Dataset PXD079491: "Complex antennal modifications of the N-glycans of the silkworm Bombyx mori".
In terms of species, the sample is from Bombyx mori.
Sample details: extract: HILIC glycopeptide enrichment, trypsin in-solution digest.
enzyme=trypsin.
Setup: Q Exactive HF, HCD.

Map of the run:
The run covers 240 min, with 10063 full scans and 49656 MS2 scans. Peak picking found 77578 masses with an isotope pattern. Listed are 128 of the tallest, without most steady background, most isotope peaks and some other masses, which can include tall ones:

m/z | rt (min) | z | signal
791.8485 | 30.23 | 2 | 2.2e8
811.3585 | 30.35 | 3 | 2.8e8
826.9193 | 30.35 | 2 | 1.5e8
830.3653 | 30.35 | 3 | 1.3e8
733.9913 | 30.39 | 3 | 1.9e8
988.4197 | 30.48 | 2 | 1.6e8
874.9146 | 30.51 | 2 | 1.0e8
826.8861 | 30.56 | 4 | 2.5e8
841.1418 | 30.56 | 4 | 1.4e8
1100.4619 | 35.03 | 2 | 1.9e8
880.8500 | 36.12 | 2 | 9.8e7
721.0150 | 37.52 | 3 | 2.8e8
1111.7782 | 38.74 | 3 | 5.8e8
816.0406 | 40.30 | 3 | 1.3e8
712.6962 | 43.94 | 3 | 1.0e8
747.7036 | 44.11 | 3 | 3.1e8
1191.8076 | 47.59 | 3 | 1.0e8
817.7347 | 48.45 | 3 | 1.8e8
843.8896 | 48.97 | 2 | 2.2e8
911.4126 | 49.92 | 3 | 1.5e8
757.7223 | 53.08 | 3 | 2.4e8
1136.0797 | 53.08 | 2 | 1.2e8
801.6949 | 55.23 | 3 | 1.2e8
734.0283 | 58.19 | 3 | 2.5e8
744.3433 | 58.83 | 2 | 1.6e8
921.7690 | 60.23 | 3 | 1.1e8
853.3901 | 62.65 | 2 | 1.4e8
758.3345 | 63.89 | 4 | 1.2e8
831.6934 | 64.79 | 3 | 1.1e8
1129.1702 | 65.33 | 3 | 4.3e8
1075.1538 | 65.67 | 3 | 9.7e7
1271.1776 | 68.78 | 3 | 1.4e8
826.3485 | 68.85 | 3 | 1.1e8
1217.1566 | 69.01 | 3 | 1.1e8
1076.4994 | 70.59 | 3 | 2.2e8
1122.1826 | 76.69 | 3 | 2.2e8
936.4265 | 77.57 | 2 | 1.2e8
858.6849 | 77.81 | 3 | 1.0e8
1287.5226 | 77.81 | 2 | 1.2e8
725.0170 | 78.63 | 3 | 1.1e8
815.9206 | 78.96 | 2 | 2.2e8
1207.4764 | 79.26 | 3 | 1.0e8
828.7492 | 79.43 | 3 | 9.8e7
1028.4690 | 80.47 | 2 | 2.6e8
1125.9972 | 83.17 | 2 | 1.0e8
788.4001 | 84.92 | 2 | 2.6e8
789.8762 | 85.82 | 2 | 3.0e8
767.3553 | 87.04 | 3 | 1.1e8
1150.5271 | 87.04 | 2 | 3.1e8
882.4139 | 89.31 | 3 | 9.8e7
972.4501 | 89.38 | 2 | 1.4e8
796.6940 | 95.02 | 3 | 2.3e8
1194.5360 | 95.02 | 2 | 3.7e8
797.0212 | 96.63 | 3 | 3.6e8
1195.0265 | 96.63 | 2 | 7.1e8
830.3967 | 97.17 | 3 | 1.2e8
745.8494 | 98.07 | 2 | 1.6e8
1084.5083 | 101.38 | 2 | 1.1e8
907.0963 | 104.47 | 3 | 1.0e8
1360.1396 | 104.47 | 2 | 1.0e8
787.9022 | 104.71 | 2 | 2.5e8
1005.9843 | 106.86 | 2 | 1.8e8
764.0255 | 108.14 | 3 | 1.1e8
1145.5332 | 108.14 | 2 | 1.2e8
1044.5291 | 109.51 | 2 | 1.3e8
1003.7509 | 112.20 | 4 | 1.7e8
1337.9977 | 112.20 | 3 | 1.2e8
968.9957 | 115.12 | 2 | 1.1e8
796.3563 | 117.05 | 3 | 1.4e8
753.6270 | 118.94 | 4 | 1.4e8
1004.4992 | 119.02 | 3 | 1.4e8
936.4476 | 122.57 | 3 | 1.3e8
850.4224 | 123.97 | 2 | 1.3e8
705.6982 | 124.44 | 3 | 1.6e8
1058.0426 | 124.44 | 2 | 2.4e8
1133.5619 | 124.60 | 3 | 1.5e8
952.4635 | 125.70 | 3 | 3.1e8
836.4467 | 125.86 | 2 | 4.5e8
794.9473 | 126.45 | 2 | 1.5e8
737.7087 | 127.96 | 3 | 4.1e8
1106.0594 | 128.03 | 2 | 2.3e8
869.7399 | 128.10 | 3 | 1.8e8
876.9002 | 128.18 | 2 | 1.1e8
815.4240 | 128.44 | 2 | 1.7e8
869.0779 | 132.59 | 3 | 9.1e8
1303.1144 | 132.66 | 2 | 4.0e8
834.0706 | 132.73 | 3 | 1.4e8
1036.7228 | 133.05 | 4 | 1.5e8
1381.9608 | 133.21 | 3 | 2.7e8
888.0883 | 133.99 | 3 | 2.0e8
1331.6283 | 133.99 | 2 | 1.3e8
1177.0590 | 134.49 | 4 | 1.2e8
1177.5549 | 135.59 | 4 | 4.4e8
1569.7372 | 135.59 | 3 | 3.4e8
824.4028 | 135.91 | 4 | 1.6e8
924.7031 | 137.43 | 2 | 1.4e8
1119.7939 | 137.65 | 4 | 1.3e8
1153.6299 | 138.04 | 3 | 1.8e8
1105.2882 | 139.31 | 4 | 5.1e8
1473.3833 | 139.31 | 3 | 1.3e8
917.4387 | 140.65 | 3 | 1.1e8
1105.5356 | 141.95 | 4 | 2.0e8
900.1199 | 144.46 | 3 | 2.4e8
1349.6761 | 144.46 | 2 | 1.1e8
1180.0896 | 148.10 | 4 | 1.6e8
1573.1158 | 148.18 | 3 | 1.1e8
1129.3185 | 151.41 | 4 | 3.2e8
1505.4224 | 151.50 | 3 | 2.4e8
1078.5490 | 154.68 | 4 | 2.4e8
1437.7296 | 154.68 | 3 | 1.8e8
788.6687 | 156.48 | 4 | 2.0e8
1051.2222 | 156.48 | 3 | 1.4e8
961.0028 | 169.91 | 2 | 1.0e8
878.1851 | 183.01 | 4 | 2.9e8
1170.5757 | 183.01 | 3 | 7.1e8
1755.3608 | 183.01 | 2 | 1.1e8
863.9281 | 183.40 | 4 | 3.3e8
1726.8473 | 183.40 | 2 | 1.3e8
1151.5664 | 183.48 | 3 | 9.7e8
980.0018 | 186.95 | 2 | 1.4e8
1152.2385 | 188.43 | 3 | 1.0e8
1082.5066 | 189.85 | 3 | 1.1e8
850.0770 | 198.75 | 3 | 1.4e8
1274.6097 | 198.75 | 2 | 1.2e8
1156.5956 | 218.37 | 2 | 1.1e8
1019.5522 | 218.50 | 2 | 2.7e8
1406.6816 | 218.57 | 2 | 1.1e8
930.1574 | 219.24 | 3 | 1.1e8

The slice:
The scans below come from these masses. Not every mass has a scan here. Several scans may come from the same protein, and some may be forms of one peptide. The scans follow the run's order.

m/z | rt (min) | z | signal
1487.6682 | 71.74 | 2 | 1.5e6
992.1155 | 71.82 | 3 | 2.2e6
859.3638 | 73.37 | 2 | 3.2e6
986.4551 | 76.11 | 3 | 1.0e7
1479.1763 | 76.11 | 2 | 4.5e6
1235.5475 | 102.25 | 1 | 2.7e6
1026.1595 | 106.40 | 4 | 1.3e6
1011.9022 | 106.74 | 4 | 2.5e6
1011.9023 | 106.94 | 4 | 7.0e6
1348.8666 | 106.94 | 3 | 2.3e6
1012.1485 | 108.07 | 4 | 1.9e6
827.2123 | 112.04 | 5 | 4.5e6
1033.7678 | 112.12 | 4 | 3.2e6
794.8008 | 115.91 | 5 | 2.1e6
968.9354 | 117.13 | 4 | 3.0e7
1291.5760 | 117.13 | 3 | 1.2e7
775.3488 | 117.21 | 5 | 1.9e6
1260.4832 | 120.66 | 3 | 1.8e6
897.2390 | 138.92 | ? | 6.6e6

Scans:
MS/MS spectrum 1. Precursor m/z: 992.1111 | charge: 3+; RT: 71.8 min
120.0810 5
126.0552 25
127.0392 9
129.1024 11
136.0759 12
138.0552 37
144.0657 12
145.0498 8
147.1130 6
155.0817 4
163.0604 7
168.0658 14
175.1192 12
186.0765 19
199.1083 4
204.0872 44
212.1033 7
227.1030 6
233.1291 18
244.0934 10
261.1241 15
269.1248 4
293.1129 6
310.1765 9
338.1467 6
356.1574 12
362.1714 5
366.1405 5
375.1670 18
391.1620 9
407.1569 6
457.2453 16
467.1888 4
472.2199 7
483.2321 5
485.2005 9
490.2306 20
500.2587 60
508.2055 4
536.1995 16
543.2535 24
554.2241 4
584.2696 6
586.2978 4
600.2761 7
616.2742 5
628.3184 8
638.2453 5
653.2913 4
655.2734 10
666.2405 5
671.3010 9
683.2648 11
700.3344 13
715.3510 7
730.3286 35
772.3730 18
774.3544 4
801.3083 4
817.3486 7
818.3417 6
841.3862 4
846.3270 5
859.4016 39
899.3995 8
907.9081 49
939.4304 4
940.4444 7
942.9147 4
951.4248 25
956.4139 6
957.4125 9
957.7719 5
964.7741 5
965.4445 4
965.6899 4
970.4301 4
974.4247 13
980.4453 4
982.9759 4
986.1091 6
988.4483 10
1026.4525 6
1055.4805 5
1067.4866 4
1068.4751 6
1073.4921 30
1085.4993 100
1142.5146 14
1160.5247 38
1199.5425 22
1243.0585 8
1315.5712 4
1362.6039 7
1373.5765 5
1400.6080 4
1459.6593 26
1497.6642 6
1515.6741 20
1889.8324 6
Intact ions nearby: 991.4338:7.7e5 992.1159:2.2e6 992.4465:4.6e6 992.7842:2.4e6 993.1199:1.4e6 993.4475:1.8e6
Proposed peptide: PYTQPGSQDVSPGGGSPYNPESGSQPNNR 0.99
Assignments: 136.0759 is imm Y, 155.0817 is int(PG), 175.1192 is y1, 199.1083 is int(PE-28), 212.1033 is int(NP), 227.1030 is int(PE), 233.1291 is a2, 244.0934 is int(QD), 261.1241 is b2, 269.1248 is int(PGGG), 356.1574 is int(PGGGS), 362.1714 is b3, 375.1670 is int(PYN), 472.2199 is b4-18, 483.2321 is y4-17, 485.2005 is int(PGSQD), 490.2306 is b4, 500.2587 is y4, 543.2535 is y10^2+, 584.2696 is int(PGSQDV), 600.2761 is y11^2+, 628.3184 is y5, 715.3510 is y6, 730.3286 is y13^2+, 772.3730 is y7, 841.3862 is b8-18, 859.4016 is b8, 899.3995 is y18-17^2+, 907.9081 is y18^2+, 942.9147 is y19-17^2+, 951.4248 is y19^2+, 956.4139 is b9-18, 970.4301 is y9-18, 974.4247 is b9, 986.1091 is p-18^3+, 988.4483 is y9, 1055.4805 is b10-18, 1067.4866 is y10-18, 1068.4751 is y10-17, 1073.4921 is b10, 1085.4993 is y10, 1142.5146 is b11-18, 1160.5247 is b11, 1199.5425 is y11, 1243.0585 is y25^2+, 1362.6039 is y12, 1459.6593 is y13, 1497.6642 is b16-18, 1515.6741 is b16, 1889.8324 is b19

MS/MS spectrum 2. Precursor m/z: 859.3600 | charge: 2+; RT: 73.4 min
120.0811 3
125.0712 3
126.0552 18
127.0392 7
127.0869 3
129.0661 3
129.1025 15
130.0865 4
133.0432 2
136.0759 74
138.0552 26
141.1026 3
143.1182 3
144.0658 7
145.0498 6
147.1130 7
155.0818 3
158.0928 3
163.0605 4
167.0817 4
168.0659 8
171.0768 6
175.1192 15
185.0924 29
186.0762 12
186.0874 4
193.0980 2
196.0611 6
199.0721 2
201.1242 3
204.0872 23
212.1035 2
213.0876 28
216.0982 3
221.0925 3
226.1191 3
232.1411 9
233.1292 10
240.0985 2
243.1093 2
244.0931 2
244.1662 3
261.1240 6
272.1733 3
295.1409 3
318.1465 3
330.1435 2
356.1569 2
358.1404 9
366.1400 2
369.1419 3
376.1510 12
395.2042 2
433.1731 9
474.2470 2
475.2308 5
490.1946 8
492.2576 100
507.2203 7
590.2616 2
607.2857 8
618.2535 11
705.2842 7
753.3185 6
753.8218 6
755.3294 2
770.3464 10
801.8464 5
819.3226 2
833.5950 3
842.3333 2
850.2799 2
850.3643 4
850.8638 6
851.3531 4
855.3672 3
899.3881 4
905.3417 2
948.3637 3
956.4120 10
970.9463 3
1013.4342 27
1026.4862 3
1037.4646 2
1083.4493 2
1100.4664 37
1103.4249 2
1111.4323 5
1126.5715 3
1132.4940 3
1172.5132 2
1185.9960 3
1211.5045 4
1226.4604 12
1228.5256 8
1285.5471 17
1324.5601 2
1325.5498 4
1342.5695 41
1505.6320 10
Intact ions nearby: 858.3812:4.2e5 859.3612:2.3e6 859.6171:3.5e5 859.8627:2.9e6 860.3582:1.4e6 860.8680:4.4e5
Proposed peptide: DPYGGQSGGEYDPYGR 0.99
Assignments: 136.0759 is imm Y, 158.0928 is y1-17, 175.1192 is y1, 185.0924 is a2, 186.0874 is int(GQ), 193.0980 is int(YG-28), 213.0876 is b2, 216.0982 is int(QS), 221.0925 is int(YG), 232.1411 is y2, 233.1292 is int(PY-28), 243.1093 is int(GGQ), 244.0931 is int(GGE), 261.1240 is int(PY), 318.1465 is int(PYG), 330.1435 is int(GGQS), 358.1404 is b3-18, 376.1510 is b3, 395.2042 is y3, 433.1731 is b4, 474.2470 is y4-18, 475.2308 is y4-17, 490.1946 is b5, 492.2576 is y4, 507.2203 is y9^2+, 590.2616 is y5-17, 607.2857 is y5, 618.2535 is b6, 705.2842 is b7, 753.3185 is y14^2+, 753.8218 is y14^2+ 13C, 770.3464 is y6, 801.8464 is y15^2+, 819.3226 is b9, 899.3881 is y7, 948.3637 is b10, 956.4120 is y8, 1013.4342 is y9, 1083.4493 is y10-17, 1100.4664 is y10, 1111.4323 is b11, 1211.5045 is y11-17, 1226.4604 is b12, 1228.5256 is y11, 1285.5471 is y12, 1324.5601 is y13-18, 1325.5498 is y13-17, 1342.5695 is y13, 1505.6320 is y14

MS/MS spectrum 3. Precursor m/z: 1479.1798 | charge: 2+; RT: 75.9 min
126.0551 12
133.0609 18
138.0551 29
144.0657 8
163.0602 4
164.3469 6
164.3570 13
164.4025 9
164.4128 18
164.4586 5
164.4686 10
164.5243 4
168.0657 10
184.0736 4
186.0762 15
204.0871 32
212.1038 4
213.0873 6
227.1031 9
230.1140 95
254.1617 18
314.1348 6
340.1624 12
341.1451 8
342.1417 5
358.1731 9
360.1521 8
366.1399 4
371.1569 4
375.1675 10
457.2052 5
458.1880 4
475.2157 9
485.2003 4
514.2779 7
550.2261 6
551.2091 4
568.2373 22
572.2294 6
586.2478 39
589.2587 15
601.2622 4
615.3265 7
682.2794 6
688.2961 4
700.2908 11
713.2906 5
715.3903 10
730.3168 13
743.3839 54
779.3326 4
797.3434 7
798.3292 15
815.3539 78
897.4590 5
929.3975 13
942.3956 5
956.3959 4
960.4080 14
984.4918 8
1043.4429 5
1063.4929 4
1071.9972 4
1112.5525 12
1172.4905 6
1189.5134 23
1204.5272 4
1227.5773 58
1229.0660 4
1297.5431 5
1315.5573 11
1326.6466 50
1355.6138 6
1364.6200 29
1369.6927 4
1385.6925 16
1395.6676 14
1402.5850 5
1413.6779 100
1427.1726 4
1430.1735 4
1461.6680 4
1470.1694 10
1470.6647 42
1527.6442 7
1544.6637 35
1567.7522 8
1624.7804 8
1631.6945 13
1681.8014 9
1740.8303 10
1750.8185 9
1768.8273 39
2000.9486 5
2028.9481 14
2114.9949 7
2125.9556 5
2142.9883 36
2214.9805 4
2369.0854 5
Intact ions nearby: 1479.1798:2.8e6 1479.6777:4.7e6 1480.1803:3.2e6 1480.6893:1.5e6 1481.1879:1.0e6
Proposed peptide: RPPYTQPGSQDVSPGGGSPYNPESGSQPN 0.99
Assignments: 133.0609 is y1, 212.1038 is y2-18, 213.0873 is y2-17, 227.1031 is int(PE), 230.1140 is y2, 254.1617 is b2, 314.1348 is int(PES), 340.1624 is y3-18, 341.1451 is y3-17, 358.1731 is y3, 360.1521 is int(SGSQ), 371.1569 is int(PESG), 375.1675 is int(PYN), 458.1880 is int(PESGS), 485.2003 is y5-17, 514.2779 is b4, 572.2294 is y6-17, 586.2478 is int(PESGSQ), 589.2587 is y6, 601.2622 is int(PYNPE), 615.3265 is b5, 688.2961 is int(PYNPES), 700.2908 is y7-18, 715.3903 is a6, 743.3839 is b6, 797.3434 is y8-18, 798.3292 is y8-17, 815.3539 is y8, 897.4590 is b8, 929.3975 is y9, 984.4918 is b9, 1063.4929 is b21-17^2+, 1071.9972 is b21^2+, 1112.5525 is b10, 1172.4905 is y11-17, 1189.5134 is y11, 1227.5773 is b11, 1315.5573 is y13-18, 1326.6466 is b12, 1355.6138 is b27-18^2+, 1364.6200 is b27^2+, 1385.6925 is a13, 1395.6676 is b13-18, 1413.6779 is b13, 1470.1694 is p-18^2+, 1470.6647 is p-17^2+, 1527.6442 is y16-17, 1544.6637 is y16, 1567.7522 is b15, 1624.7804 is b16, 1631.6945 is y17, 1681.8014 is b17, 1740.8303 is a18, 1750.8185 is b18-18, 1768.8273 is b18, 2000.9486 is a20, 2028.9481 is b20, 2114.9949 is a21, 2125.9556 is b21-17, 2142.9883 is b21, 2369.0854 is b23

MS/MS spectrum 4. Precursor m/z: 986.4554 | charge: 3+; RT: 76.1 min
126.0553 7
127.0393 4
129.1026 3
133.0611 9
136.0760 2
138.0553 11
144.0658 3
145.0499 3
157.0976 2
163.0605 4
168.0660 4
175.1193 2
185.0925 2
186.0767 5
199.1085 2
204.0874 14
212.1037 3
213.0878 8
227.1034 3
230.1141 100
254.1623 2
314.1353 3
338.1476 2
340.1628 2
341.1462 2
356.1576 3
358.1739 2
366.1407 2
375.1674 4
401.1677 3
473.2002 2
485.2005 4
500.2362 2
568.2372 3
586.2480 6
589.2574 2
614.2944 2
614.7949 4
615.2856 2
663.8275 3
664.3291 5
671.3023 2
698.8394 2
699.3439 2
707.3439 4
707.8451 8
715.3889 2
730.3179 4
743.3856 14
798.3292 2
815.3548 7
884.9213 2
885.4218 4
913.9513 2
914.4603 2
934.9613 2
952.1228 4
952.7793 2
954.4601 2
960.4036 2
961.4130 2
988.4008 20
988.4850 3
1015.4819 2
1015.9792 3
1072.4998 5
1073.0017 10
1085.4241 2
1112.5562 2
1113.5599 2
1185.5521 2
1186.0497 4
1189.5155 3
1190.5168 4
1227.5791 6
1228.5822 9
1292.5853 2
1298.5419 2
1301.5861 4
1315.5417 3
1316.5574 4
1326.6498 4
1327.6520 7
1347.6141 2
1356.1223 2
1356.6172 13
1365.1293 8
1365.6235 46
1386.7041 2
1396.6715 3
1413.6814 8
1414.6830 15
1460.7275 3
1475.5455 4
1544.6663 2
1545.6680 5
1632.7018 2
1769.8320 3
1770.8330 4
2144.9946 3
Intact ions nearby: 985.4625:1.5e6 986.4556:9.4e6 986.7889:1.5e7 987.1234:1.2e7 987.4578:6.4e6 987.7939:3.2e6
Same neutral mass as scan 3, in a different charge state and at about the same time. Recurring here: scan 3's b13, y1, y2, y3, y6, y8, y11 and y16.
Proposed peptide: RPPYTQPGSQDVSPGGGSPYNPESGSQPN 0.90
Assignments: 133.0611 is y1, 136.0760 is imm Y, 212.1037 is y2-18, 213.0878 is y2-17, 230.1141 is y2, 254.1623 is b2, 314.1353 is int(PES), 340.1628 is y3-18, 341.1462 is y3-17, 356.1576 is int(PGGGS), 358.1739 is y3, 375.1674 is int(PYN), 485.2005 is y5-17, 586.2480 is int(PESGSQ), 589.2574 is y6, 614.2944 is b11^2+, 663.8275 is b12^2+, 664.3291 is b12^2+ 13C, 707.3439 is b13^2+, 715.3889 is a6, 743.3856 is b6, 798.3292 is y8-17, 815.3548 is y8, 884.9213 is b18^2+, 1112.5562 is b10, 1113.5599 is b10 13C, 1189.5155 is y11, 1190.5168 is y11 13C, 1227.5791 is b11, 1228.5822 is b11 13C, 1326.6498 is b12, 1413.6814 is b13, 1544.6663 is y16

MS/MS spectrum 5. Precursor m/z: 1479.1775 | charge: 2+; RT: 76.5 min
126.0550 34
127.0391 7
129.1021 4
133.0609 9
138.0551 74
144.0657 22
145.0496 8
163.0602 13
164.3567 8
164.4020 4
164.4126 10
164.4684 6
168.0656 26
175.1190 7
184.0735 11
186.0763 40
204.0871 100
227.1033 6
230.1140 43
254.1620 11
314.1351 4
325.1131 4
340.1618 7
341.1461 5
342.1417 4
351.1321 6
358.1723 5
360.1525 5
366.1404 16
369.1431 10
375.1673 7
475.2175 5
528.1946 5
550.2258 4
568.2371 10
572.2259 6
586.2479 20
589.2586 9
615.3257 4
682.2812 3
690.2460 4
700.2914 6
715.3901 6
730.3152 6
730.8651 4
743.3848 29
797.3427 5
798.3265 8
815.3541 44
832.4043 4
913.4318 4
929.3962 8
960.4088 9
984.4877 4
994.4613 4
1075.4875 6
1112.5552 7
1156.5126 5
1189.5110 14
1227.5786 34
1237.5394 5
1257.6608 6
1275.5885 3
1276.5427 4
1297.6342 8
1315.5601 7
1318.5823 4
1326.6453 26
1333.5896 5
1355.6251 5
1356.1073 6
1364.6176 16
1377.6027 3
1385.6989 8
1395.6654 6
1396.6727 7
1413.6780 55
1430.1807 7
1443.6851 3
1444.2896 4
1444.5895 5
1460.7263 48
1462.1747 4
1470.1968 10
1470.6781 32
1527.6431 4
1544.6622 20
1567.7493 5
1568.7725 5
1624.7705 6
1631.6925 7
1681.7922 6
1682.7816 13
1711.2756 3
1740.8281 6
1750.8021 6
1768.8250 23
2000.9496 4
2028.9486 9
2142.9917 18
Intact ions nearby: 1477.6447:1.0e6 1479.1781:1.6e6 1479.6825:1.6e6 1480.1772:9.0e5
The same neutral mass as scan 4, in a different charge state and at about the same time. Shared peaks include scan 4's b13, y1, y2, y3, y6, y8, y11 and y16.
Proposed peptide: RPPYTQPGSQDVSPGGGSPYNPESGSQPN 0.99
Assignments: 133.0609 is y1, 227.1033 is int(PE), 230.1140 is y2, 254.1620 is b2, 314.1351 is int(PES), 340.1618 is y3-18, 341.1461 is y3-17, 358.1723 is y3, 360.1525 is int(SGSQ), 375.1673 is int(PYN), 572.2259 is y6-17, 586.2479 is int(PESGSQ), 589.2586 is y6, 615.3257 is b5, 700.2914 is y7-18, 715.3901 is a6, 743.3848 is b6, 797.3427 is y8-18, 798.3265 is y8-17, 815.3541 is y8, 929.3962 is y9, 984.4877 is b9, 1112.5552 is b10, 1189.5110 is y11, 1227.5786 is b11, 1276.5427 is y12, 1315.5601 is y13-18, 1326.6453 is b12, 1356.1073 is b27-17^2+, 1364.6176 is b27^2+, 1395.6654 is b13-18, 1396.6727 is b13-18 13C, 1413.6780 is b13, 1527.6431 is y16-17, 1544.6622 is y16, 1567.7493 is b15, 1624.7705 is b16, 1631.6925 is y17, 1681.7922 is b17, 1740.8281 is a18, 1750.8021 is b18-18, 1768.8250 is b18, 2000.9496 is a20, 2028.9486 is b20, 2142.9917 is b21

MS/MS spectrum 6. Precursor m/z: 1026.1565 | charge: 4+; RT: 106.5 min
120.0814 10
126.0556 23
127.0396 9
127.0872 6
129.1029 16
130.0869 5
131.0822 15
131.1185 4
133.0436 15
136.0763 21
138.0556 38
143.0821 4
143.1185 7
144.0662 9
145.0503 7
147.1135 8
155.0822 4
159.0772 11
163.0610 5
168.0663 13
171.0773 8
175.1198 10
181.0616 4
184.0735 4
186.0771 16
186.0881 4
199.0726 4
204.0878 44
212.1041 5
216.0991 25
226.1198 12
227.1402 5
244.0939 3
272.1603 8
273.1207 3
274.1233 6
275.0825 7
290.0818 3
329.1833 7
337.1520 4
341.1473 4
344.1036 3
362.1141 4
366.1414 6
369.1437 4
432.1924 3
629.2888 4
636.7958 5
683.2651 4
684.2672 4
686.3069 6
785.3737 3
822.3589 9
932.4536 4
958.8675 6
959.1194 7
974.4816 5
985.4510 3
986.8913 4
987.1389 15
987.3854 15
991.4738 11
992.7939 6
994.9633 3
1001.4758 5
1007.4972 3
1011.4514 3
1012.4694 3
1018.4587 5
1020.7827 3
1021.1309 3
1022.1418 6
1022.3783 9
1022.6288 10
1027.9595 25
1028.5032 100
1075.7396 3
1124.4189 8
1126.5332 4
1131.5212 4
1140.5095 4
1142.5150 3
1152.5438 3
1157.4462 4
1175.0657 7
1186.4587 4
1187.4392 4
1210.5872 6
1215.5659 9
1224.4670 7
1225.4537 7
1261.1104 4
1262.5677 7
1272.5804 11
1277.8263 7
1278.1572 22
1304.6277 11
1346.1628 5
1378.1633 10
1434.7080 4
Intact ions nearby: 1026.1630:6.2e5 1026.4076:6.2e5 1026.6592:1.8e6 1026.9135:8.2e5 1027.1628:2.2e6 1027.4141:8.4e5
Proposed peptide: SAIC[Carbamidomethyl]NSVFDC[Carbamidomethyl]ADHSDEDGC[Carbamidomethyl]GASGQC[Carbamidomethyl]EPNEFVC[Carbamidomethyl]ANH[Carbamidomethyl]K 0.35
Assignments: 120.0814 is imm F, 129.1029 is y1-18, 130.0869 is y1-17, 131.0822 is a2, 133.0436 is imm C(cam), 147.1135 is y1, 159.0772 is b2, 272.1603 is b3, 432.1924 is b4, 636.7958 is y10^2+, 686.3069 is y5, 785.3737 is y6, 932.4536 is y7, 1272.5804 is y10

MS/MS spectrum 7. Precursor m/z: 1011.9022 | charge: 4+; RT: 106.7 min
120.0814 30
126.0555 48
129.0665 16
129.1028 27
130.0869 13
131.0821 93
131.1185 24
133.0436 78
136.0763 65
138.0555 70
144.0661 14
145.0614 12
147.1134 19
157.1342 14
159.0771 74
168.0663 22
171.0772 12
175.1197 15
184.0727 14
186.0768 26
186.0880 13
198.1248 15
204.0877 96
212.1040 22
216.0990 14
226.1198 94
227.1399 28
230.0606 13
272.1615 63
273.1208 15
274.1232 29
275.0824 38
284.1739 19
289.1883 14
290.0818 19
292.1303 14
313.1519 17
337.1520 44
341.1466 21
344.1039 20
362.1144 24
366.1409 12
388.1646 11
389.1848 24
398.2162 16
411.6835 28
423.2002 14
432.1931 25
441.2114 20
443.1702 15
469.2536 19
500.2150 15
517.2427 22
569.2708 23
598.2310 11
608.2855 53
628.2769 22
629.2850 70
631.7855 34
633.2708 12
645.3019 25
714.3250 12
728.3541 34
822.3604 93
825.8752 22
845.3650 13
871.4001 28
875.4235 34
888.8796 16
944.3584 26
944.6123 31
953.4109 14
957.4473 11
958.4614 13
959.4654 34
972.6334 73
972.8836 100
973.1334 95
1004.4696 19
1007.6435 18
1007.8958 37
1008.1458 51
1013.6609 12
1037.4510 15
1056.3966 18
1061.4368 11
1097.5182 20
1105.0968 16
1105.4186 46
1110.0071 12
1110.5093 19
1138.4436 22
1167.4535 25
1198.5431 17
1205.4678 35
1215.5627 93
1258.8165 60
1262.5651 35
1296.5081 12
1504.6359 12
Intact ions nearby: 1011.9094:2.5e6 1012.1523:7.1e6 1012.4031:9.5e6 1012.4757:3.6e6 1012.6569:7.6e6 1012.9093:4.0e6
Proposed peptide: SAIC[Carbamidomethyl]NSVFDC[Carbamidomethyl]ADHSDEDGC[Carbamidomethyl]GASGQC[Carbamidomethyl]EPNEFVC[Carbamidomethyl]ANHK 0.99
Assignments: 120.0814 is imm F, 129.1028 is y1-18, 130.0869 is y1-17, 131.0821 is a2, 133.0436 is imm C(cam), 147.1134 is y1, 159.0771 is b2, 216.0990 is int(GAS), 272.1615 is b3, 273.1208 is int(SGQ), 275.0824 is int(GC[Carbamidomethyl]G), 284.1739 is y2, 341.1466 is int(EPN), 344.1039 is int(C[Carbamidomethyl]NS-18), 362.1144 is int(C[Carbamidomethyl]NS), 388.1646 is int(IC[Carbamidomethyl]N), 398.2162 is y3, 432.1931 is b4, 469.2536 is y4, 608.2855 is y10^2+, 629.2850 is y5, 633.2708 is b6, 714.3250 is b7-18, 728.3541 is y6, 845.3650 is y14^2+, 875.4235 is y7, 888.8796 is y15^2+, 1004.4696 is y8, 1007.6435 is p-17^4+, 1007.8958 is p-17^4+ 13C, 1008.1458 is p-17^4+ 13C2, 1061.4368 is y19^2+, 1105.0968 is y29^3+, 1198.5431 is y10-17, 1215.5627 is y10, 1504.6359 is y12

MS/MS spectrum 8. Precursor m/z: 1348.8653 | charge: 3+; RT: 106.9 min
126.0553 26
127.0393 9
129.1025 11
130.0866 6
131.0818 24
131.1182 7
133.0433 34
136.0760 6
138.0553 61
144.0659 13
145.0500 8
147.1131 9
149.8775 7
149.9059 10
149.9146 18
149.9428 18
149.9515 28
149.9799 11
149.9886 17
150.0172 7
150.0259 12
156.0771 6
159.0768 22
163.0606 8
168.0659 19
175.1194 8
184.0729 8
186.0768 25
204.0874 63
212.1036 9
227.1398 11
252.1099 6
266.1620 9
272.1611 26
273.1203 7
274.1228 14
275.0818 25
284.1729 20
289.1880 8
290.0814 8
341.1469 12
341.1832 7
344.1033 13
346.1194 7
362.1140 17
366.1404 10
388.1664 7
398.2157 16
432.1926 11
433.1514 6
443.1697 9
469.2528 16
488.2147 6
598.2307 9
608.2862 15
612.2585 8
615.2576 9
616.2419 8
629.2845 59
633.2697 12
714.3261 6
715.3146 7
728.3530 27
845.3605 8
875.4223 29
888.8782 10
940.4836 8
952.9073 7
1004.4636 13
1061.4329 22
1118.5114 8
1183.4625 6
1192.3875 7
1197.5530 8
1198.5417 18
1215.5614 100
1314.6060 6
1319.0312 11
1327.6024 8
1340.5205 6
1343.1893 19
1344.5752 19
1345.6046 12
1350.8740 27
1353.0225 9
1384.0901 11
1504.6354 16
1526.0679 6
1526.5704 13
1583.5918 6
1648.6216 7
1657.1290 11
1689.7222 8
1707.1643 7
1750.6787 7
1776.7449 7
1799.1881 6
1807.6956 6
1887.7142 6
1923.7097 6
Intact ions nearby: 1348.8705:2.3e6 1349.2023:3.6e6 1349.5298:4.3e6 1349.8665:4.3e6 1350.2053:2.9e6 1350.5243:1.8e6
Same neutral mass as scan 7, in a different charge state and at about the same time. Shared peaks include scan 7's y7, y8, y10, y10^2+, y12, y14^2+, y15^2+ and y19^2+.
Proposed peptide: SAIC[Carbamidomethyl]NSVFDC[Carbamidomethyl]ADHSDEDGC[Carbamidomethyl]GASGQC[Carbamidomethyl]EPNEFVC[Carbamidomethyl]ANHK 0.99
Assignments: 129.1025 is y1-18, 130.0866 is y1-17, 131.0818 is a2, 133.0433 is imm C(cam), 147.1131 is y1, 159.0768 is b2, 212.1036 is int(PN), 252.1099 is int(NH), 266.1620 is y2-18, 272.1611 is b3, 273.1203 is int(SGQ), 274.1228 is int(IC[Carbamidomethyl]), 275.0818 is int(C[Carbamidomethyl]N), 284.1729 is y2, 290.0814 is int(C[Carbamidomethyl]E), 341.1469 is int(EPN), 344.1033 is int(C[Carbamidomethyl]NS-18), 346.1194 is int(GQC[Carbamidomethyl]), 362.1140 is int(C[Carbamidomethyl]NS), 388.1664 is int(IC[Carbamidomethyl]N), 398.2157 is y3, 432.1926 is b4, 433.1514 is int(SGQC[Carbamidomethyl]), 469.2528 is y4, 488.2147 is int(PNEF), 608.2862 is y10^2+, 612.2585 is y5-17, 615.2576 is b6-18, 616.2419 is b6-17, 629.2845 is y5, 633.2697 is b6, 714.3261 is b7-18, 715.3146 is b7-17, 728.3530 is y6, 845.3605 is y14^2+, 875.4223 is y7, 888.8782 is y15^2+, 952.9073 is y17^2+, 1004.4636 is y8, 1061.4329 is y19^2+, 1118.5114 is y9, 1183.4625 is y21^2+, 1197.5530 is y10-18, 1198.5417 is y10-17, 1215.5614 is y10, 1340.5205 is b12, 1343.1893 is p-17^3+, 1353.0225 is y24^2+, 1504.6354 is y12, 1526.0679 is y27^2+, 1526.5704 is y27^2+ 13C, 1583.5918 is y28^2+, 1648.6216 is y29-17^2+, 1657.1290 is y29^2+, 1689.7222 is y14, 1776.7449 is y15, 1923.7097 is b17

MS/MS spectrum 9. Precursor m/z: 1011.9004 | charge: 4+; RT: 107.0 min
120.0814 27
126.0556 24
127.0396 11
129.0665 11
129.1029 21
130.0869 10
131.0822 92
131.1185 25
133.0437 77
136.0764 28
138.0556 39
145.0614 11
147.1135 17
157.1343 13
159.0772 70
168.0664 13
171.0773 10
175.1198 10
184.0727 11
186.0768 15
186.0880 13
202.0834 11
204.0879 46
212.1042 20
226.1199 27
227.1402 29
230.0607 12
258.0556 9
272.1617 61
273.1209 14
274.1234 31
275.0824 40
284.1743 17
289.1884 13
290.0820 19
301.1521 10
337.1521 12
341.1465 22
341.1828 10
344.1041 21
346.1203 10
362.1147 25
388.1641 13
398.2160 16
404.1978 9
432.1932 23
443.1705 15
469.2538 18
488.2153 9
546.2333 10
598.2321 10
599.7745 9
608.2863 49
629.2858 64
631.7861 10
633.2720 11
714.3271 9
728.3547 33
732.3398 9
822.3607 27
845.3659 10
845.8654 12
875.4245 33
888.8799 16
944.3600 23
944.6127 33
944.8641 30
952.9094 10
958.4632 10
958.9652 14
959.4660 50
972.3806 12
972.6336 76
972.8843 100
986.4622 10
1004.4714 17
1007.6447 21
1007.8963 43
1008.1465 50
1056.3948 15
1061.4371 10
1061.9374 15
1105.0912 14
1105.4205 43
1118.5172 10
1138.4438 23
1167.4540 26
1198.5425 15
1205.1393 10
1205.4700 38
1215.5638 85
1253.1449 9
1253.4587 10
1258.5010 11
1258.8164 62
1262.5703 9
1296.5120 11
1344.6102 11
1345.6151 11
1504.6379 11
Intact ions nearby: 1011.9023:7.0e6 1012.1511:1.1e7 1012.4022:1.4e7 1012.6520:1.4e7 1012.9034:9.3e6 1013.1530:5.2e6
The same neutral mass as scan 8, in a different charge state and at about the same time. The peaks in common include that scan's y9, y10, y10^2+, y12, y14^2+, y15^2+, y17^2+ and y19^2+.
Proposed peptide: SAIC[Carbamidomethyl]NSVFDC[Carbamidomethyl]ADHSDEDGC[Carbamidomethyl]GASGQC[Carbamidomethyl]EPNEFVC[Carbamidomethyl]ANHK 0.99
Assignments: 120.0814 is imm F, 129.1029 is y1-18, 130.0869 is y1-17, 131.0822 is a2, 133.0437 is imm C(cam), 147.1135 is y1, 159.0772 is b2, 272.1617 is b3, 273.1209 is int(SGQ), 275.0824 is int(GC[Carbamidomethyl]G), 284.1743 is y2, 301.1521 is int(NSV), 341.1465 is int(EPN), 344.1041 is int(C[Carbamidomethyl]NS-18), 346.1203 is int(GQC[Carbamidomethyl]), 362.1147 is int(C[Carbamidomethyl]NS), 388.1641 is int(IC[Carbamidomethyl]N), 398.2160 is y3, 404.1978 is a4, 432.1932 is b4, 469.2538 is y4, 488.2153 is int(PNEF), 546.2333 is b5, 599.7745 is y10-17^2+, 608.2863 is y10^2+, 629.2858 is y5, 633.2720 is b6, 714.3271 is b7-18, 728.3547 is y6, 732.3398 is b7, 845.3659 is y14^2+, 845.8654 is y14^2+ 13C, 875.4245 is y7, 888.8799 is y15^2+, 952.9094 is y17^2+, 972.3806 is y34^4+, 986.4622 is y8-18, 1004.4714 is y8, 1007.6447 is p-17^4+, 1007.8963 is p-17^4+ 13C, 1008.1465 is p-17^4+ 13C2, 1061.4371 is y19^2+, 1061.9374 is y19^2+ 13C, 1105.0912 is y29^3+, 1105.4205 is y29^3+ 13C, 1118.5172 is y9, 1198.5425 is y10-17, 1205.1393 is y32^3+, 1205.4700 is y32^3+ 13C, 1215.5638 is y10, 1344.6102 is y11, 1345.6151 is y11 13C, 1504.6379 is y12

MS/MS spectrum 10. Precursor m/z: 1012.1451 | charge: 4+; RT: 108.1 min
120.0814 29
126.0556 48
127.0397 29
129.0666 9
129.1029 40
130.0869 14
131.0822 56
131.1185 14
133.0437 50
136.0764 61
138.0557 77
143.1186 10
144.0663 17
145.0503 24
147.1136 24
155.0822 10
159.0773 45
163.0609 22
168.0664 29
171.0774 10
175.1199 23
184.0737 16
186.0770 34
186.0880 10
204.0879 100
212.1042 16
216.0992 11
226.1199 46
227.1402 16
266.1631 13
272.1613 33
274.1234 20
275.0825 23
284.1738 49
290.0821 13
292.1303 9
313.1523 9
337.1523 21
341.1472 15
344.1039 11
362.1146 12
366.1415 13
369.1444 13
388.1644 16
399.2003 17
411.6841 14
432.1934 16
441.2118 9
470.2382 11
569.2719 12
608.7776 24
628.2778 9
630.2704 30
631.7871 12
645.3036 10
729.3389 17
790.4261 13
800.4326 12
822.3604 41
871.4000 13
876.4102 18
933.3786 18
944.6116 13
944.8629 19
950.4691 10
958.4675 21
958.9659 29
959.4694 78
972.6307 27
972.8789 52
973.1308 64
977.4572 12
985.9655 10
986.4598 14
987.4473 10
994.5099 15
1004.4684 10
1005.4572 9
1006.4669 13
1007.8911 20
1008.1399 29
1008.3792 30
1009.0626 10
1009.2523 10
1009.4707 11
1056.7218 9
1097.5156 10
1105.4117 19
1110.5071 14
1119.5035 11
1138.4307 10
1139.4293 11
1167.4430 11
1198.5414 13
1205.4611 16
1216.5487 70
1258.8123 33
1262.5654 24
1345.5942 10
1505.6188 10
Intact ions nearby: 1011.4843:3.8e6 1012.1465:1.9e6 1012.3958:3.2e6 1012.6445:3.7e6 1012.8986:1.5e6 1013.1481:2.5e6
Compared with scan 7, the neutral mass is about 0.97 Da heavier. Shared peaks include that scan's b2, b3, b4, y1 and y2. Shifted by that mass: that scan's y5 to 630.2704, y6 to 729.3389, y7 to 876.4102, y8 to 1005.4572, y10 to 1216.5487.
Proposed peptide: SAIC[Carbamidomethyl]NSVFDC[Carbamidomethyl]ADHSDEDGC[Carbamidomethyl]GASGQC[Carbamidomethyl]EPNEFVC[Carbamidomethyl]AN[Deamidated]HK 0.99
Assignments: 120.0814 is imm F, 129.1029 is y1-18, 130.0869 is y1-17, 131.0822 is a2, 133.0437 is imm C(cam), 147.1136 is y1, 159.0773 is b2, 216.0992 is int(GAS), 266.1631 is y2-18, 272.1613 is b3, 275.0825 is int(GC[Carbamidomethyl]G), 284.1738 is y2, 341.1472 is int(EPN), 344.1039 is int(C[Carbamidomethyl]NS-18), 362.1146 is int(C[Carbamidomethyl]NS), 388.1644 is int(IC[Carbamidomethyl]N), 399.2003 is y3, 432.1934 is b4, 470.2382 is y4, 608.7776 is y10^2+, 630.2704 is y5, 729.3389 is y6, 876.4102 is y7, 972.6307 is y34^4+, 972.8789 is y34^4+ 13C, 973.1308 is y34^4+ 13C2, 987.4473 is y8-18, 1005.4572 is y8, 1007.8911 is p-17^4+, 1008.1399 is p-17^4+ 13C, 1105.4117 is y29^3+, 1119.5035 is y9, 1138.4307 is y30^3+, 1167.4430 is y31^3+, 1198.5414 is y10-18, 1205.4611 is y32^3+, 1216.5487 is y10, 1258.8123 is y33^3+, 1345.5942 is y11, 1505.6188 is y12

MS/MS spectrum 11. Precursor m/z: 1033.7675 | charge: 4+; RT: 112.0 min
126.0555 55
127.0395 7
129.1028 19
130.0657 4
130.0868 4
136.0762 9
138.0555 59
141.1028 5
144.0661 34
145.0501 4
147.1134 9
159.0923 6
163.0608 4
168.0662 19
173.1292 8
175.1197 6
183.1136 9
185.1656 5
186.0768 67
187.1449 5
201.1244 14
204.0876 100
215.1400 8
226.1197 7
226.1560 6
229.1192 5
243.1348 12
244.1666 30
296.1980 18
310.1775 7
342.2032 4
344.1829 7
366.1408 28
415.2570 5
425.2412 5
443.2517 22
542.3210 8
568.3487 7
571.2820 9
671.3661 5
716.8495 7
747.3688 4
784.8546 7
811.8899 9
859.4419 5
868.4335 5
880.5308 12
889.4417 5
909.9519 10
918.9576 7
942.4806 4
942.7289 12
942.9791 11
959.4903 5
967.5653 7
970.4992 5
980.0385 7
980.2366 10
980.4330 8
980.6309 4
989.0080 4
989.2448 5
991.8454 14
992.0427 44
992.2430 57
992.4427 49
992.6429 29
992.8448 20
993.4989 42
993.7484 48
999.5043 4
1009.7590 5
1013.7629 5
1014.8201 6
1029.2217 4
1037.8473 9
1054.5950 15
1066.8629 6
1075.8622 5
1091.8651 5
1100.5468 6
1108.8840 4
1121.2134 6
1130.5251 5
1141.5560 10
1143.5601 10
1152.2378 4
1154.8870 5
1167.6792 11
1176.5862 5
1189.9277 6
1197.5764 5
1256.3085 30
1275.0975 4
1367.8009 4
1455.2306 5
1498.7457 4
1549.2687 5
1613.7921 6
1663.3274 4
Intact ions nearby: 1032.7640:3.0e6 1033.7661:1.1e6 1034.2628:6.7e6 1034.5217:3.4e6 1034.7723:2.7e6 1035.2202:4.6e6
Proposed peptide: not identified

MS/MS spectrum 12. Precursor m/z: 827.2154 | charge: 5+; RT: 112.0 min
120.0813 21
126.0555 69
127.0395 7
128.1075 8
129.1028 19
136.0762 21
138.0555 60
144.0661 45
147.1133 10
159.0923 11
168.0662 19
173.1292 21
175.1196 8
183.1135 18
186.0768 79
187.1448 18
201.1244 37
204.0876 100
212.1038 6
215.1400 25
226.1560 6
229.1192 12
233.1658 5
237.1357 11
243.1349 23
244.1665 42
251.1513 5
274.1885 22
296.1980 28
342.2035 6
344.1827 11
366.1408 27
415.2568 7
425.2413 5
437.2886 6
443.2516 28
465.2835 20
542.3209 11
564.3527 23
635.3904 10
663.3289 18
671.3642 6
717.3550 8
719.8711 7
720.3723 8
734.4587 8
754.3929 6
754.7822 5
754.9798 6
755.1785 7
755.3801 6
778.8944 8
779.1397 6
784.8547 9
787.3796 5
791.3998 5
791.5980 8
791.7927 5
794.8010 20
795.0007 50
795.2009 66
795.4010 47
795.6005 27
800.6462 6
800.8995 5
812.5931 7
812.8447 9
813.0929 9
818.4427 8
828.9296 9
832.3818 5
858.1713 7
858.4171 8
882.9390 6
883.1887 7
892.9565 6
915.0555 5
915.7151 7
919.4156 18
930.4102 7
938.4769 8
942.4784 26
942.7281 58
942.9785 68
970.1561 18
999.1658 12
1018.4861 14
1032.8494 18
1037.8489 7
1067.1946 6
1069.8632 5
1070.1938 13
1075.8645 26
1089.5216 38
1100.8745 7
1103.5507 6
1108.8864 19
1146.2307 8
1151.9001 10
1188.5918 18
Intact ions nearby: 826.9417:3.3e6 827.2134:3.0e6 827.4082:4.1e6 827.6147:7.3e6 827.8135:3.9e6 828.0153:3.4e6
Proposed peptide: no reliable match

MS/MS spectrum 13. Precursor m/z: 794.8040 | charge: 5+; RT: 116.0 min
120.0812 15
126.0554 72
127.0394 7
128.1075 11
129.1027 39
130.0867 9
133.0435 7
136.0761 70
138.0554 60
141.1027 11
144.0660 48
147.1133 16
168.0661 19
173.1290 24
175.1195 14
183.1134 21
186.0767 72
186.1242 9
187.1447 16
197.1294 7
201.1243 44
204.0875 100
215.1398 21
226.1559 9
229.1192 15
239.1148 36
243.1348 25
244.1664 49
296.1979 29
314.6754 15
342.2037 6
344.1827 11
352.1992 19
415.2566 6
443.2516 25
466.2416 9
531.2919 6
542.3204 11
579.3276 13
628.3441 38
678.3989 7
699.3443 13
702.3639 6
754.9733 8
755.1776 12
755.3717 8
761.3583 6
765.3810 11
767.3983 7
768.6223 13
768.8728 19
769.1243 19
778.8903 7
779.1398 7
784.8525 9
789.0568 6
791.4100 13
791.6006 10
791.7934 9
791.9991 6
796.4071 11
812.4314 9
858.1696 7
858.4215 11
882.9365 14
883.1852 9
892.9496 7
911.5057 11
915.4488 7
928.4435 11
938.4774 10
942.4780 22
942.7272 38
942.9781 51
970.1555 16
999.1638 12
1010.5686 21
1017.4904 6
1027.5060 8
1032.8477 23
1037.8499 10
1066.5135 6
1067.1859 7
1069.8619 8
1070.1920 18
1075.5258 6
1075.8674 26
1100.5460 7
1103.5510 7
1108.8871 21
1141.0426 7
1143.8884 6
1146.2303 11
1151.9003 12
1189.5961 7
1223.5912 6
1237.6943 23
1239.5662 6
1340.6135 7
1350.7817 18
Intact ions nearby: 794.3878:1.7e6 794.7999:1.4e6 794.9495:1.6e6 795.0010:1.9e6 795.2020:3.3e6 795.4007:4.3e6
Proposed peptide: unassigned

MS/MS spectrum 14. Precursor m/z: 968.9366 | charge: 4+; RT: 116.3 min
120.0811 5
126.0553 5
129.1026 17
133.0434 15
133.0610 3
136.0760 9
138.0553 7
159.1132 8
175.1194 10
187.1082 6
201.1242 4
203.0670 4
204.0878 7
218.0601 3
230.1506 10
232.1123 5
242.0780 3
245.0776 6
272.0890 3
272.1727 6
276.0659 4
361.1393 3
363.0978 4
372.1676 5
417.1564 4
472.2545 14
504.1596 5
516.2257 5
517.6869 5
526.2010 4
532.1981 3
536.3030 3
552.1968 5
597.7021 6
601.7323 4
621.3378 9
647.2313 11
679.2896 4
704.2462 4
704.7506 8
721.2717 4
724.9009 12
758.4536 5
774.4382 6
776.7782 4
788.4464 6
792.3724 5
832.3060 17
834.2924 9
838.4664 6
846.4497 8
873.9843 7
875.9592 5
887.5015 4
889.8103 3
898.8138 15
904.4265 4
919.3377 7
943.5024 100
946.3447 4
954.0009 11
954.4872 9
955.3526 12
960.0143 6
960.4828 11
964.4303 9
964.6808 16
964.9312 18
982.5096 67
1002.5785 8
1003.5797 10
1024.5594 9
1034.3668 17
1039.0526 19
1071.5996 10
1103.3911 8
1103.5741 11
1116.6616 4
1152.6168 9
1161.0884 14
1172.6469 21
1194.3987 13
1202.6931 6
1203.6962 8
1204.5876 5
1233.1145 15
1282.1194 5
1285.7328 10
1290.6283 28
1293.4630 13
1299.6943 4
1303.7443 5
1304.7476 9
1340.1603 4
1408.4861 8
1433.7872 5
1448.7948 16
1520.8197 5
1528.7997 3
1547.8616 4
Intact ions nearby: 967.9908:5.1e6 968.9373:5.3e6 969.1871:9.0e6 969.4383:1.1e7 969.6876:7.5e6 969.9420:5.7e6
Proposed peptide: SFHC[Carbamidomethyl]DGQSDC[Carbamidomethyl]VDGSDEIGC[Carbamidomethyl]AQVYITKPPQPSYVR 0.99
Assignments: 120.0811 is imm F, 133.0434 is imm C(cam), 136.0760 is imm Y, 175.1194 is y1, 203.0670 is int(SD), 218.0601 is int(GC[Carbamidomethyl]), 230.1506 is int(TK), 245.0776 is int(DE), 276.0659 is int(C[Carbamidomethyl]D), 363.0978 is int(SDC[Carbamidomethyl]), 372.1676 is b3, 417.1564 is int(GC[Carbamidomethyl]AQ), 472.2545 is y8^2+, 517.6869 is b9^2+, 532.1981 is b4, 536.3030 is y9^2+, 597.7021 is b10^2+, 621.3378 is y5, 647.2313 is b5, 704.2462 is b6, 704.7506 is b12^2+, 724.9009 is y12^2+, 774.4382 is y13^2+, 776.7782 is b14^2+, 832.3060 is b7, 834.2924 is b15^2+, 838.4664 is y14^2+, 846.4497 is y7, 873.9843 is y15^2+, 889.8103 is b16-18^2+, 898.8138 is b16^2+, 919.3377 is b8, 943.5024 is y8, 946.3447 is b17-18^2+, 954.0009 is y16^2+, 955.3526 is b17^2+, 964.4303 is p-18^4+, 964.6808 is p-17^4+, 964.9312 is p-17^4+ 13C, 982.5096 is y17^2+, 1034.3668 is b9, 1039.0526 is y18^2+, 1071.5996 is y9, 1103.5741 is y19^2+, 1161.0884 is y20^2+, 1172.6469 is y10, 1194.3987 is b10, 1233.1145 is y22^2+, 1282.1194 is y23-17^2+, 1285.7328 is y11, 1290.6283 is y23^2+, 1293.4630 is b11, 1340.1603 is y24^2+, 1408.4861 is b12, 1448.7948 is y12, 1547.8616 is y13
Probable second peptide in the scan: SVETSETSITITWTKPR/2 at m/z 968.50, with 187.1082 is b2, 272.1727 is y2, 788.4464 is y6, 1002.5785 is y8, 1202.6931 is y10, 1303.7443 is y11

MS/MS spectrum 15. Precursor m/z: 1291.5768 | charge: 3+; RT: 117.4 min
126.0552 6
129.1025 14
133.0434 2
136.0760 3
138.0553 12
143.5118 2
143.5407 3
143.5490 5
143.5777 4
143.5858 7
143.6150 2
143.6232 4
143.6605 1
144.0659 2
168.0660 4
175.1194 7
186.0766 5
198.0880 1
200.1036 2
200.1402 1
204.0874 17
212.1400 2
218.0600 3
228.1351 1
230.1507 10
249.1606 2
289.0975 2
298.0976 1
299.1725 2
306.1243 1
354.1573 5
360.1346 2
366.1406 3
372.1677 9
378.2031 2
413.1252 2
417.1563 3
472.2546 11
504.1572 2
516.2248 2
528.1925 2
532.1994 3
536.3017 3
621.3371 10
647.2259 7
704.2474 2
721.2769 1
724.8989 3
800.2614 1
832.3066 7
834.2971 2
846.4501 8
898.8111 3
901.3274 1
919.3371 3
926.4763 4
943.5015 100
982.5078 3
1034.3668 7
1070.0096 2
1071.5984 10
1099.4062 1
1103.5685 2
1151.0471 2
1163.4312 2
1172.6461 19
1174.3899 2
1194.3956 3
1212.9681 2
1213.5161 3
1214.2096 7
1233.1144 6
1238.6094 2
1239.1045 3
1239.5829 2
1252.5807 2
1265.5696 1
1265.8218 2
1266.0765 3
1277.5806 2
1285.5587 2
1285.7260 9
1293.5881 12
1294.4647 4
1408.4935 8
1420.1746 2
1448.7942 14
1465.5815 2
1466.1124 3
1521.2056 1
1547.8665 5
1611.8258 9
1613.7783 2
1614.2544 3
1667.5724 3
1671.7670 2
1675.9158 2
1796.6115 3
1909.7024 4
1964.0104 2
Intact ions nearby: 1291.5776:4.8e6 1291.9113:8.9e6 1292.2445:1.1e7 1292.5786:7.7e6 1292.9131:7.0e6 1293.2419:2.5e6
Same neutral mass as scan 14, at another charge. The peaks in common include that scan's y10, y11, y12, y12^2+, y13, y17^2+, y19^2+ and y22^2+.
Proposed peptide: SFHC[Carbamidomethyl]DGQSDC[Carbamidomethyl]VDGSDEIGC[Carbamidomethyl]AQVYITKPPQPSYVR 0.99
Assignments: 133.0434 is imm C(cam), 136.0760 is imm Y, 175.1194 is y1, 200.1036 is int(AQ), 200.1402 is int(QV-28), 212.1400 is int(TK-18), 218.0600 is int(GC[Carbamidomethyl]), 228.1351 is int(QV), 230.1507 is int(TK), 289.0975 is int(GC[Carbamidomethyl]A), 298.0976 is int(HC[Carbamidomethyl]), 299.1725 is int(AQV), 354.1573 is b3-18, 360.1346 is int(C[Carbamidomethyl]AQ), 372.1677 is b3, 378.2031 is int(YIT), 413.1252 is int(HC[Carbamidomethyl]D), 417.1563 is int(GC[Carbamidomethyl]AQ), 472.2546 is y8^2+, 532.1994 is b4, 536.3017 is y9^2+, 621.3371 is y5, 647.2259 is b5, 704.2474 is b6, 724.8989 is y12^2+, 832.3066 is b7, 834.2971 is b15^2+, 846.4501 is y7, 898.8111 is b16^2+, 901.3274 is b8-18, 919.3371 is b8, 926.4763 is y8-17, 943.5015 is y8, 982.5078 is y17^2+, 1034.3668 is b9, 1071.5984 is y9, 1099.4062 is b20^2+, 1103.5685 is y19^2+, 1163.4312 is b21^2+, 1172.6461 is y10, 1194.3956 is b10, 1212.9681 is b22^2+, 1233.1144 is y22^2+, 1285.5587 is p-18^3+, 1285.7260 is y11, 1408.4935 is b12, 1420.1746 is y25^2+, 1448.7942 is y12, 1521.2056 is y27^2+, 1547.8665 is y13, 1667.5724 is b15, 1675.9158 is y14, 1796.6115 is b16, 1909.7024 is b17, 1964.0104 is y17

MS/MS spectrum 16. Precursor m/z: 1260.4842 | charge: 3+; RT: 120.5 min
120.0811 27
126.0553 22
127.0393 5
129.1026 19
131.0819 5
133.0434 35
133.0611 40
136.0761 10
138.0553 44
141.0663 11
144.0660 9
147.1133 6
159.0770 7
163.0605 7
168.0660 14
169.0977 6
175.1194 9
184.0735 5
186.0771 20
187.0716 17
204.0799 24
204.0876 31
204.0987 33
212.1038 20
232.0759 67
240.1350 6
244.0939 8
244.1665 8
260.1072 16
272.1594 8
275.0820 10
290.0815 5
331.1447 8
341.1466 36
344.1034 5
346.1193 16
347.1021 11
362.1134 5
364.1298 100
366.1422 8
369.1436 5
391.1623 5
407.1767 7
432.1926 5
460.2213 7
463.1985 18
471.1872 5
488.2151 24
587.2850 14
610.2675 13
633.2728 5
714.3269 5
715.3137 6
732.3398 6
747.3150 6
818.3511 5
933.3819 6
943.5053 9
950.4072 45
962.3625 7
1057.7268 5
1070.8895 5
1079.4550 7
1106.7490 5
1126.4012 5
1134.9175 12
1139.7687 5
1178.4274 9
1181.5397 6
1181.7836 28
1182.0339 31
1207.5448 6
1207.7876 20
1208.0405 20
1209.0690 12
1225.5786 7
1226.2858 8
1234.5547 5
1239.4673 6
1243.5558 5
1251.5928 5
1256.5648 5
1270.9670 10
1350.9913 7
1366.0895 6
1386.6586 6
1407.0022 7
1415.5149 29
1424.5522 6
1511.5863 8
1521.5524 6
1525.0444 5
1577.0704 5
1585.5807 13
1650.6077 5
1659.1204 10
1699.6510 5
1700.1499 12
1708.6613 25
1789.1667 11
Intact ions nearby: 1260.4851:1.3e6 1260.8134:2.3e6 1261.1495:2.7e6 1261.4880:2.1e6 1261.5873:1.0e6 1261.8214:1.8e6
Relative to scan 9, this peptide measures about 265.14 Da lighter. The peaks in common include scan 9's b2, b3, b4, b6 and b7. Moved by the same mass: that scan's y10 to 950.4072 (y8 here), y11 to 1079.4550 (y9 here).
Proposed peptide: SAIC[Carbamidomethyl]NSVFDC[Carbamidomethyl]ADHSDEDGC[Carbamidomethyl]GASGQC[Carbamidomethyl]EPNEFVC[Carbamidomethyl]AN 0.99
Assignments: 120.0811 is imm F, 131.0819 is a2, 133.0434 is imm C(cam), 133.0611 is y1, 141.0663 is b2-18, 159.0770 is b2, 187.0716 is y2-17, 204.0799 is int(C[Carbamidomethyl]A-28), 204.0987 is y2, 212.1038 is int(PN), 232.0759 is int(C[Carbamidomethyl]A), 244.0939 is int(NE), 244.1665 is a3, 260.1072 is int(VC[Carbamidomethyl]), 272.1594 is b3, 275.0820 is int(C[Carbamidomethyl]N), 290.0815 is int(C[Carbamidomethyl]E), 331.1447 is int(VC[Carbamidomethyl]A), 341.1466 is int(EPN), 344.1034 is int(C[Carbamidomethyl]NS-18), 346.1193 is y3-18, 347.1021 is y3-17, 362.1134 is int(C[Carbamidomethyl]NS), 364.1298 is y3, 391.1623 is int(NEF), 407.1767 is int(FVC[Carbamidomethyl]), 432.1926 is b4, 463.1985 is y4, 488.2151 is int(PNEF), 587.2850 is int(PNEFV), 610.2675 is y5, 633.2728 is b6, 714.3269 is b7-18, 715.3137 is b7-17, 732.3398 is b7, 747.3150 is int(PNEFVC[Carbamidomethyl]), 933.3819 is y8-17, 950.4072 is y8, 962.3625 is b17^2+, 1070.8895 is b19^2+, 1079.4550 is y9, 1126.4012 is b21-17^2+, 1134.9175 is b21^2+, 1178.4274 is b22^2+, 1207.7876 is y32^3+, 1270.9670 is b24^2+, 1350.9913 is b25^2+, 1407.0022 is b26-17^2+, 1415.5149 is b26^2+, 1424.5522 is y12, 1511.5863 is y13, 1577.0704 is b29-17^2+, 1585.5807 is b29^2+, 1650.6077 is b30-17^2+, 1659.1204 is b30^2+, 1699.6510 is b31-18^2+, 1700.1499 is b31-17^2+, 1708.6613 is b31^2+

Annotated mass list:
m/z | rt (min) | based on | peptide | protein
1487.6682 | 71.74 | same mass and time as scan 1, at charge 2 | PYTQPGSQDVSPGGGSPYNPESGSQPNNR | Hemolin (A0A8R2R6D9)
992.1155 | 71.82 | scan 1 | PYTQPGSQDVSPGGGSPYNPESGSQPNNR | Hemolin (A0A8R2R6D9)
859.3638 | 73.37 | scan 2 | DPYGGQSGGEYDPYGR | Hemolin (A0A8R2R6D9)
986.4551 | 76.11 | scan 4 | RPPYTQPGSQDVSPGGGSPYNPESGSQPN | Hemolin (A0A8R2R6D9)
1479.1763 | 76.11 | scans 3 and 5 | RPPYTQPGSQDVSPGGGSPYNPESGSQPN | Hemolin (A0A8R2R6D9)
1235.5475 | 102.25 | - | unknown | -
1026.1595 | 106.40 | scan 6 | SAIC[Carbamidomethyl]NSVFDC[Carbamidomethyl]ADHSDEDGC[Carbamidomethyl]GASGQC[Carbamidomethyl]EPNEFVC[Carbamidomethyl]ANH[Carbamidomethyl]K (only a guess) | Hemolin (A0A8R2R6D9), if the peptide is right
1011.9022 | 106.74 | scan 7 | SAIC[Carbamidomethyl]NSVFDC[Carbamidomethyl]ADHSDEDGC[Carbamidomethyl]GASGQC[Carbamidomethyl]EPNEFVC[Carbamidomethyl]ANHK | Hemolin (A0A8R2R6D9)
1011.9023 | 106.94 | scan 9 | SAIC[Carbamidomethyl]NSVFDC[Carbamidomethyl]ADHSDEDGC[Carbamidomethyl]GASGQC[Carbamidomethyl]EPNEFVC[Carbamidomethyl]ANHK | Hemolin (A0A8R2R6D9)
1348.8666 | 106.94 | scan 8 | SAIC[Carbamidomethyl]NSVFDC[Carbamidomethyl]ADHSDEDGC[Carbamidomethyl]GASGQC[Carbamidomethyl]EPNEFVC[Carbamidomethyl]ANHK | Hemolin (A0A8R2R6D9)
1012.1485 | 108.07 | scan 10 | SAIC[Carbamidomethyl]NSVFDC[Carbamidomethyl]ADHSDEDGC[Carbamidomethyl]GASGQC[Carbamidomethyl]EPNEFVC[Carbamidomethyl]AN[Deamidated]HK | Hemolin (A0A8R2R6D9)
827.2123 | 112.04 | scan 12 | unknown | -
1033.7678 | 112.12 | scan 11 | unknown | -
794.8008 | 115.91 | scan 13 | unknown | -
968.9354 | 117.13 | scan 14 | SFHC[Carbamidomethyl]DGQSDC[Carbamidomethyl]VDGSDEIGC[Carbamidomethyl]AQVYITKPPQPSYVR | Hemolin (A0A8R2R6D9)
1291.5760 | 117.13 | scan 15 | SFHC[Carbamidomethyl]DGQSDC[Carbamidomethyl]VDGSDEIGC[Carbamidomethyl]AQVYITKPPQPSYVR | Hemolin (A0A8R2R6D9)
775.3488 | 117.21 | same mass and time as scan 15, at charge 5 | SFHC[Carbamidomethyl]DGQSDC[Carbamidomethyl]VDGSDEIGC[Carbamidomethyl]AQVYITKPPQPSYVR | Hemolin (A0A8R2R6D9)
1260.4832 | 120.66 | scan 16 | SAIC[Carbamidomethyl]NSVFDC[Carbamidomethyl]ADHSDEDGC[Carbamidomethyl]GASGQC[Carbamidomethyl]EPNEFVC[Carbamidomethyl]AN | Hemolin (A0A8R2R6D9)
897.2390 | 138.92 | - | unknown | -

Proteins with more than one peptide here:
- Scans 1, 2, 3, 4, 5, 7, 8, 9, 10, 14, 15 and 16: 6 peptides of Hemolin (A0A8R2R6D9). These scans cover residues 912-942, 944-959, 1198-1233 and 1282-1315 of its 4079 residues. Scan 6 may belong here too.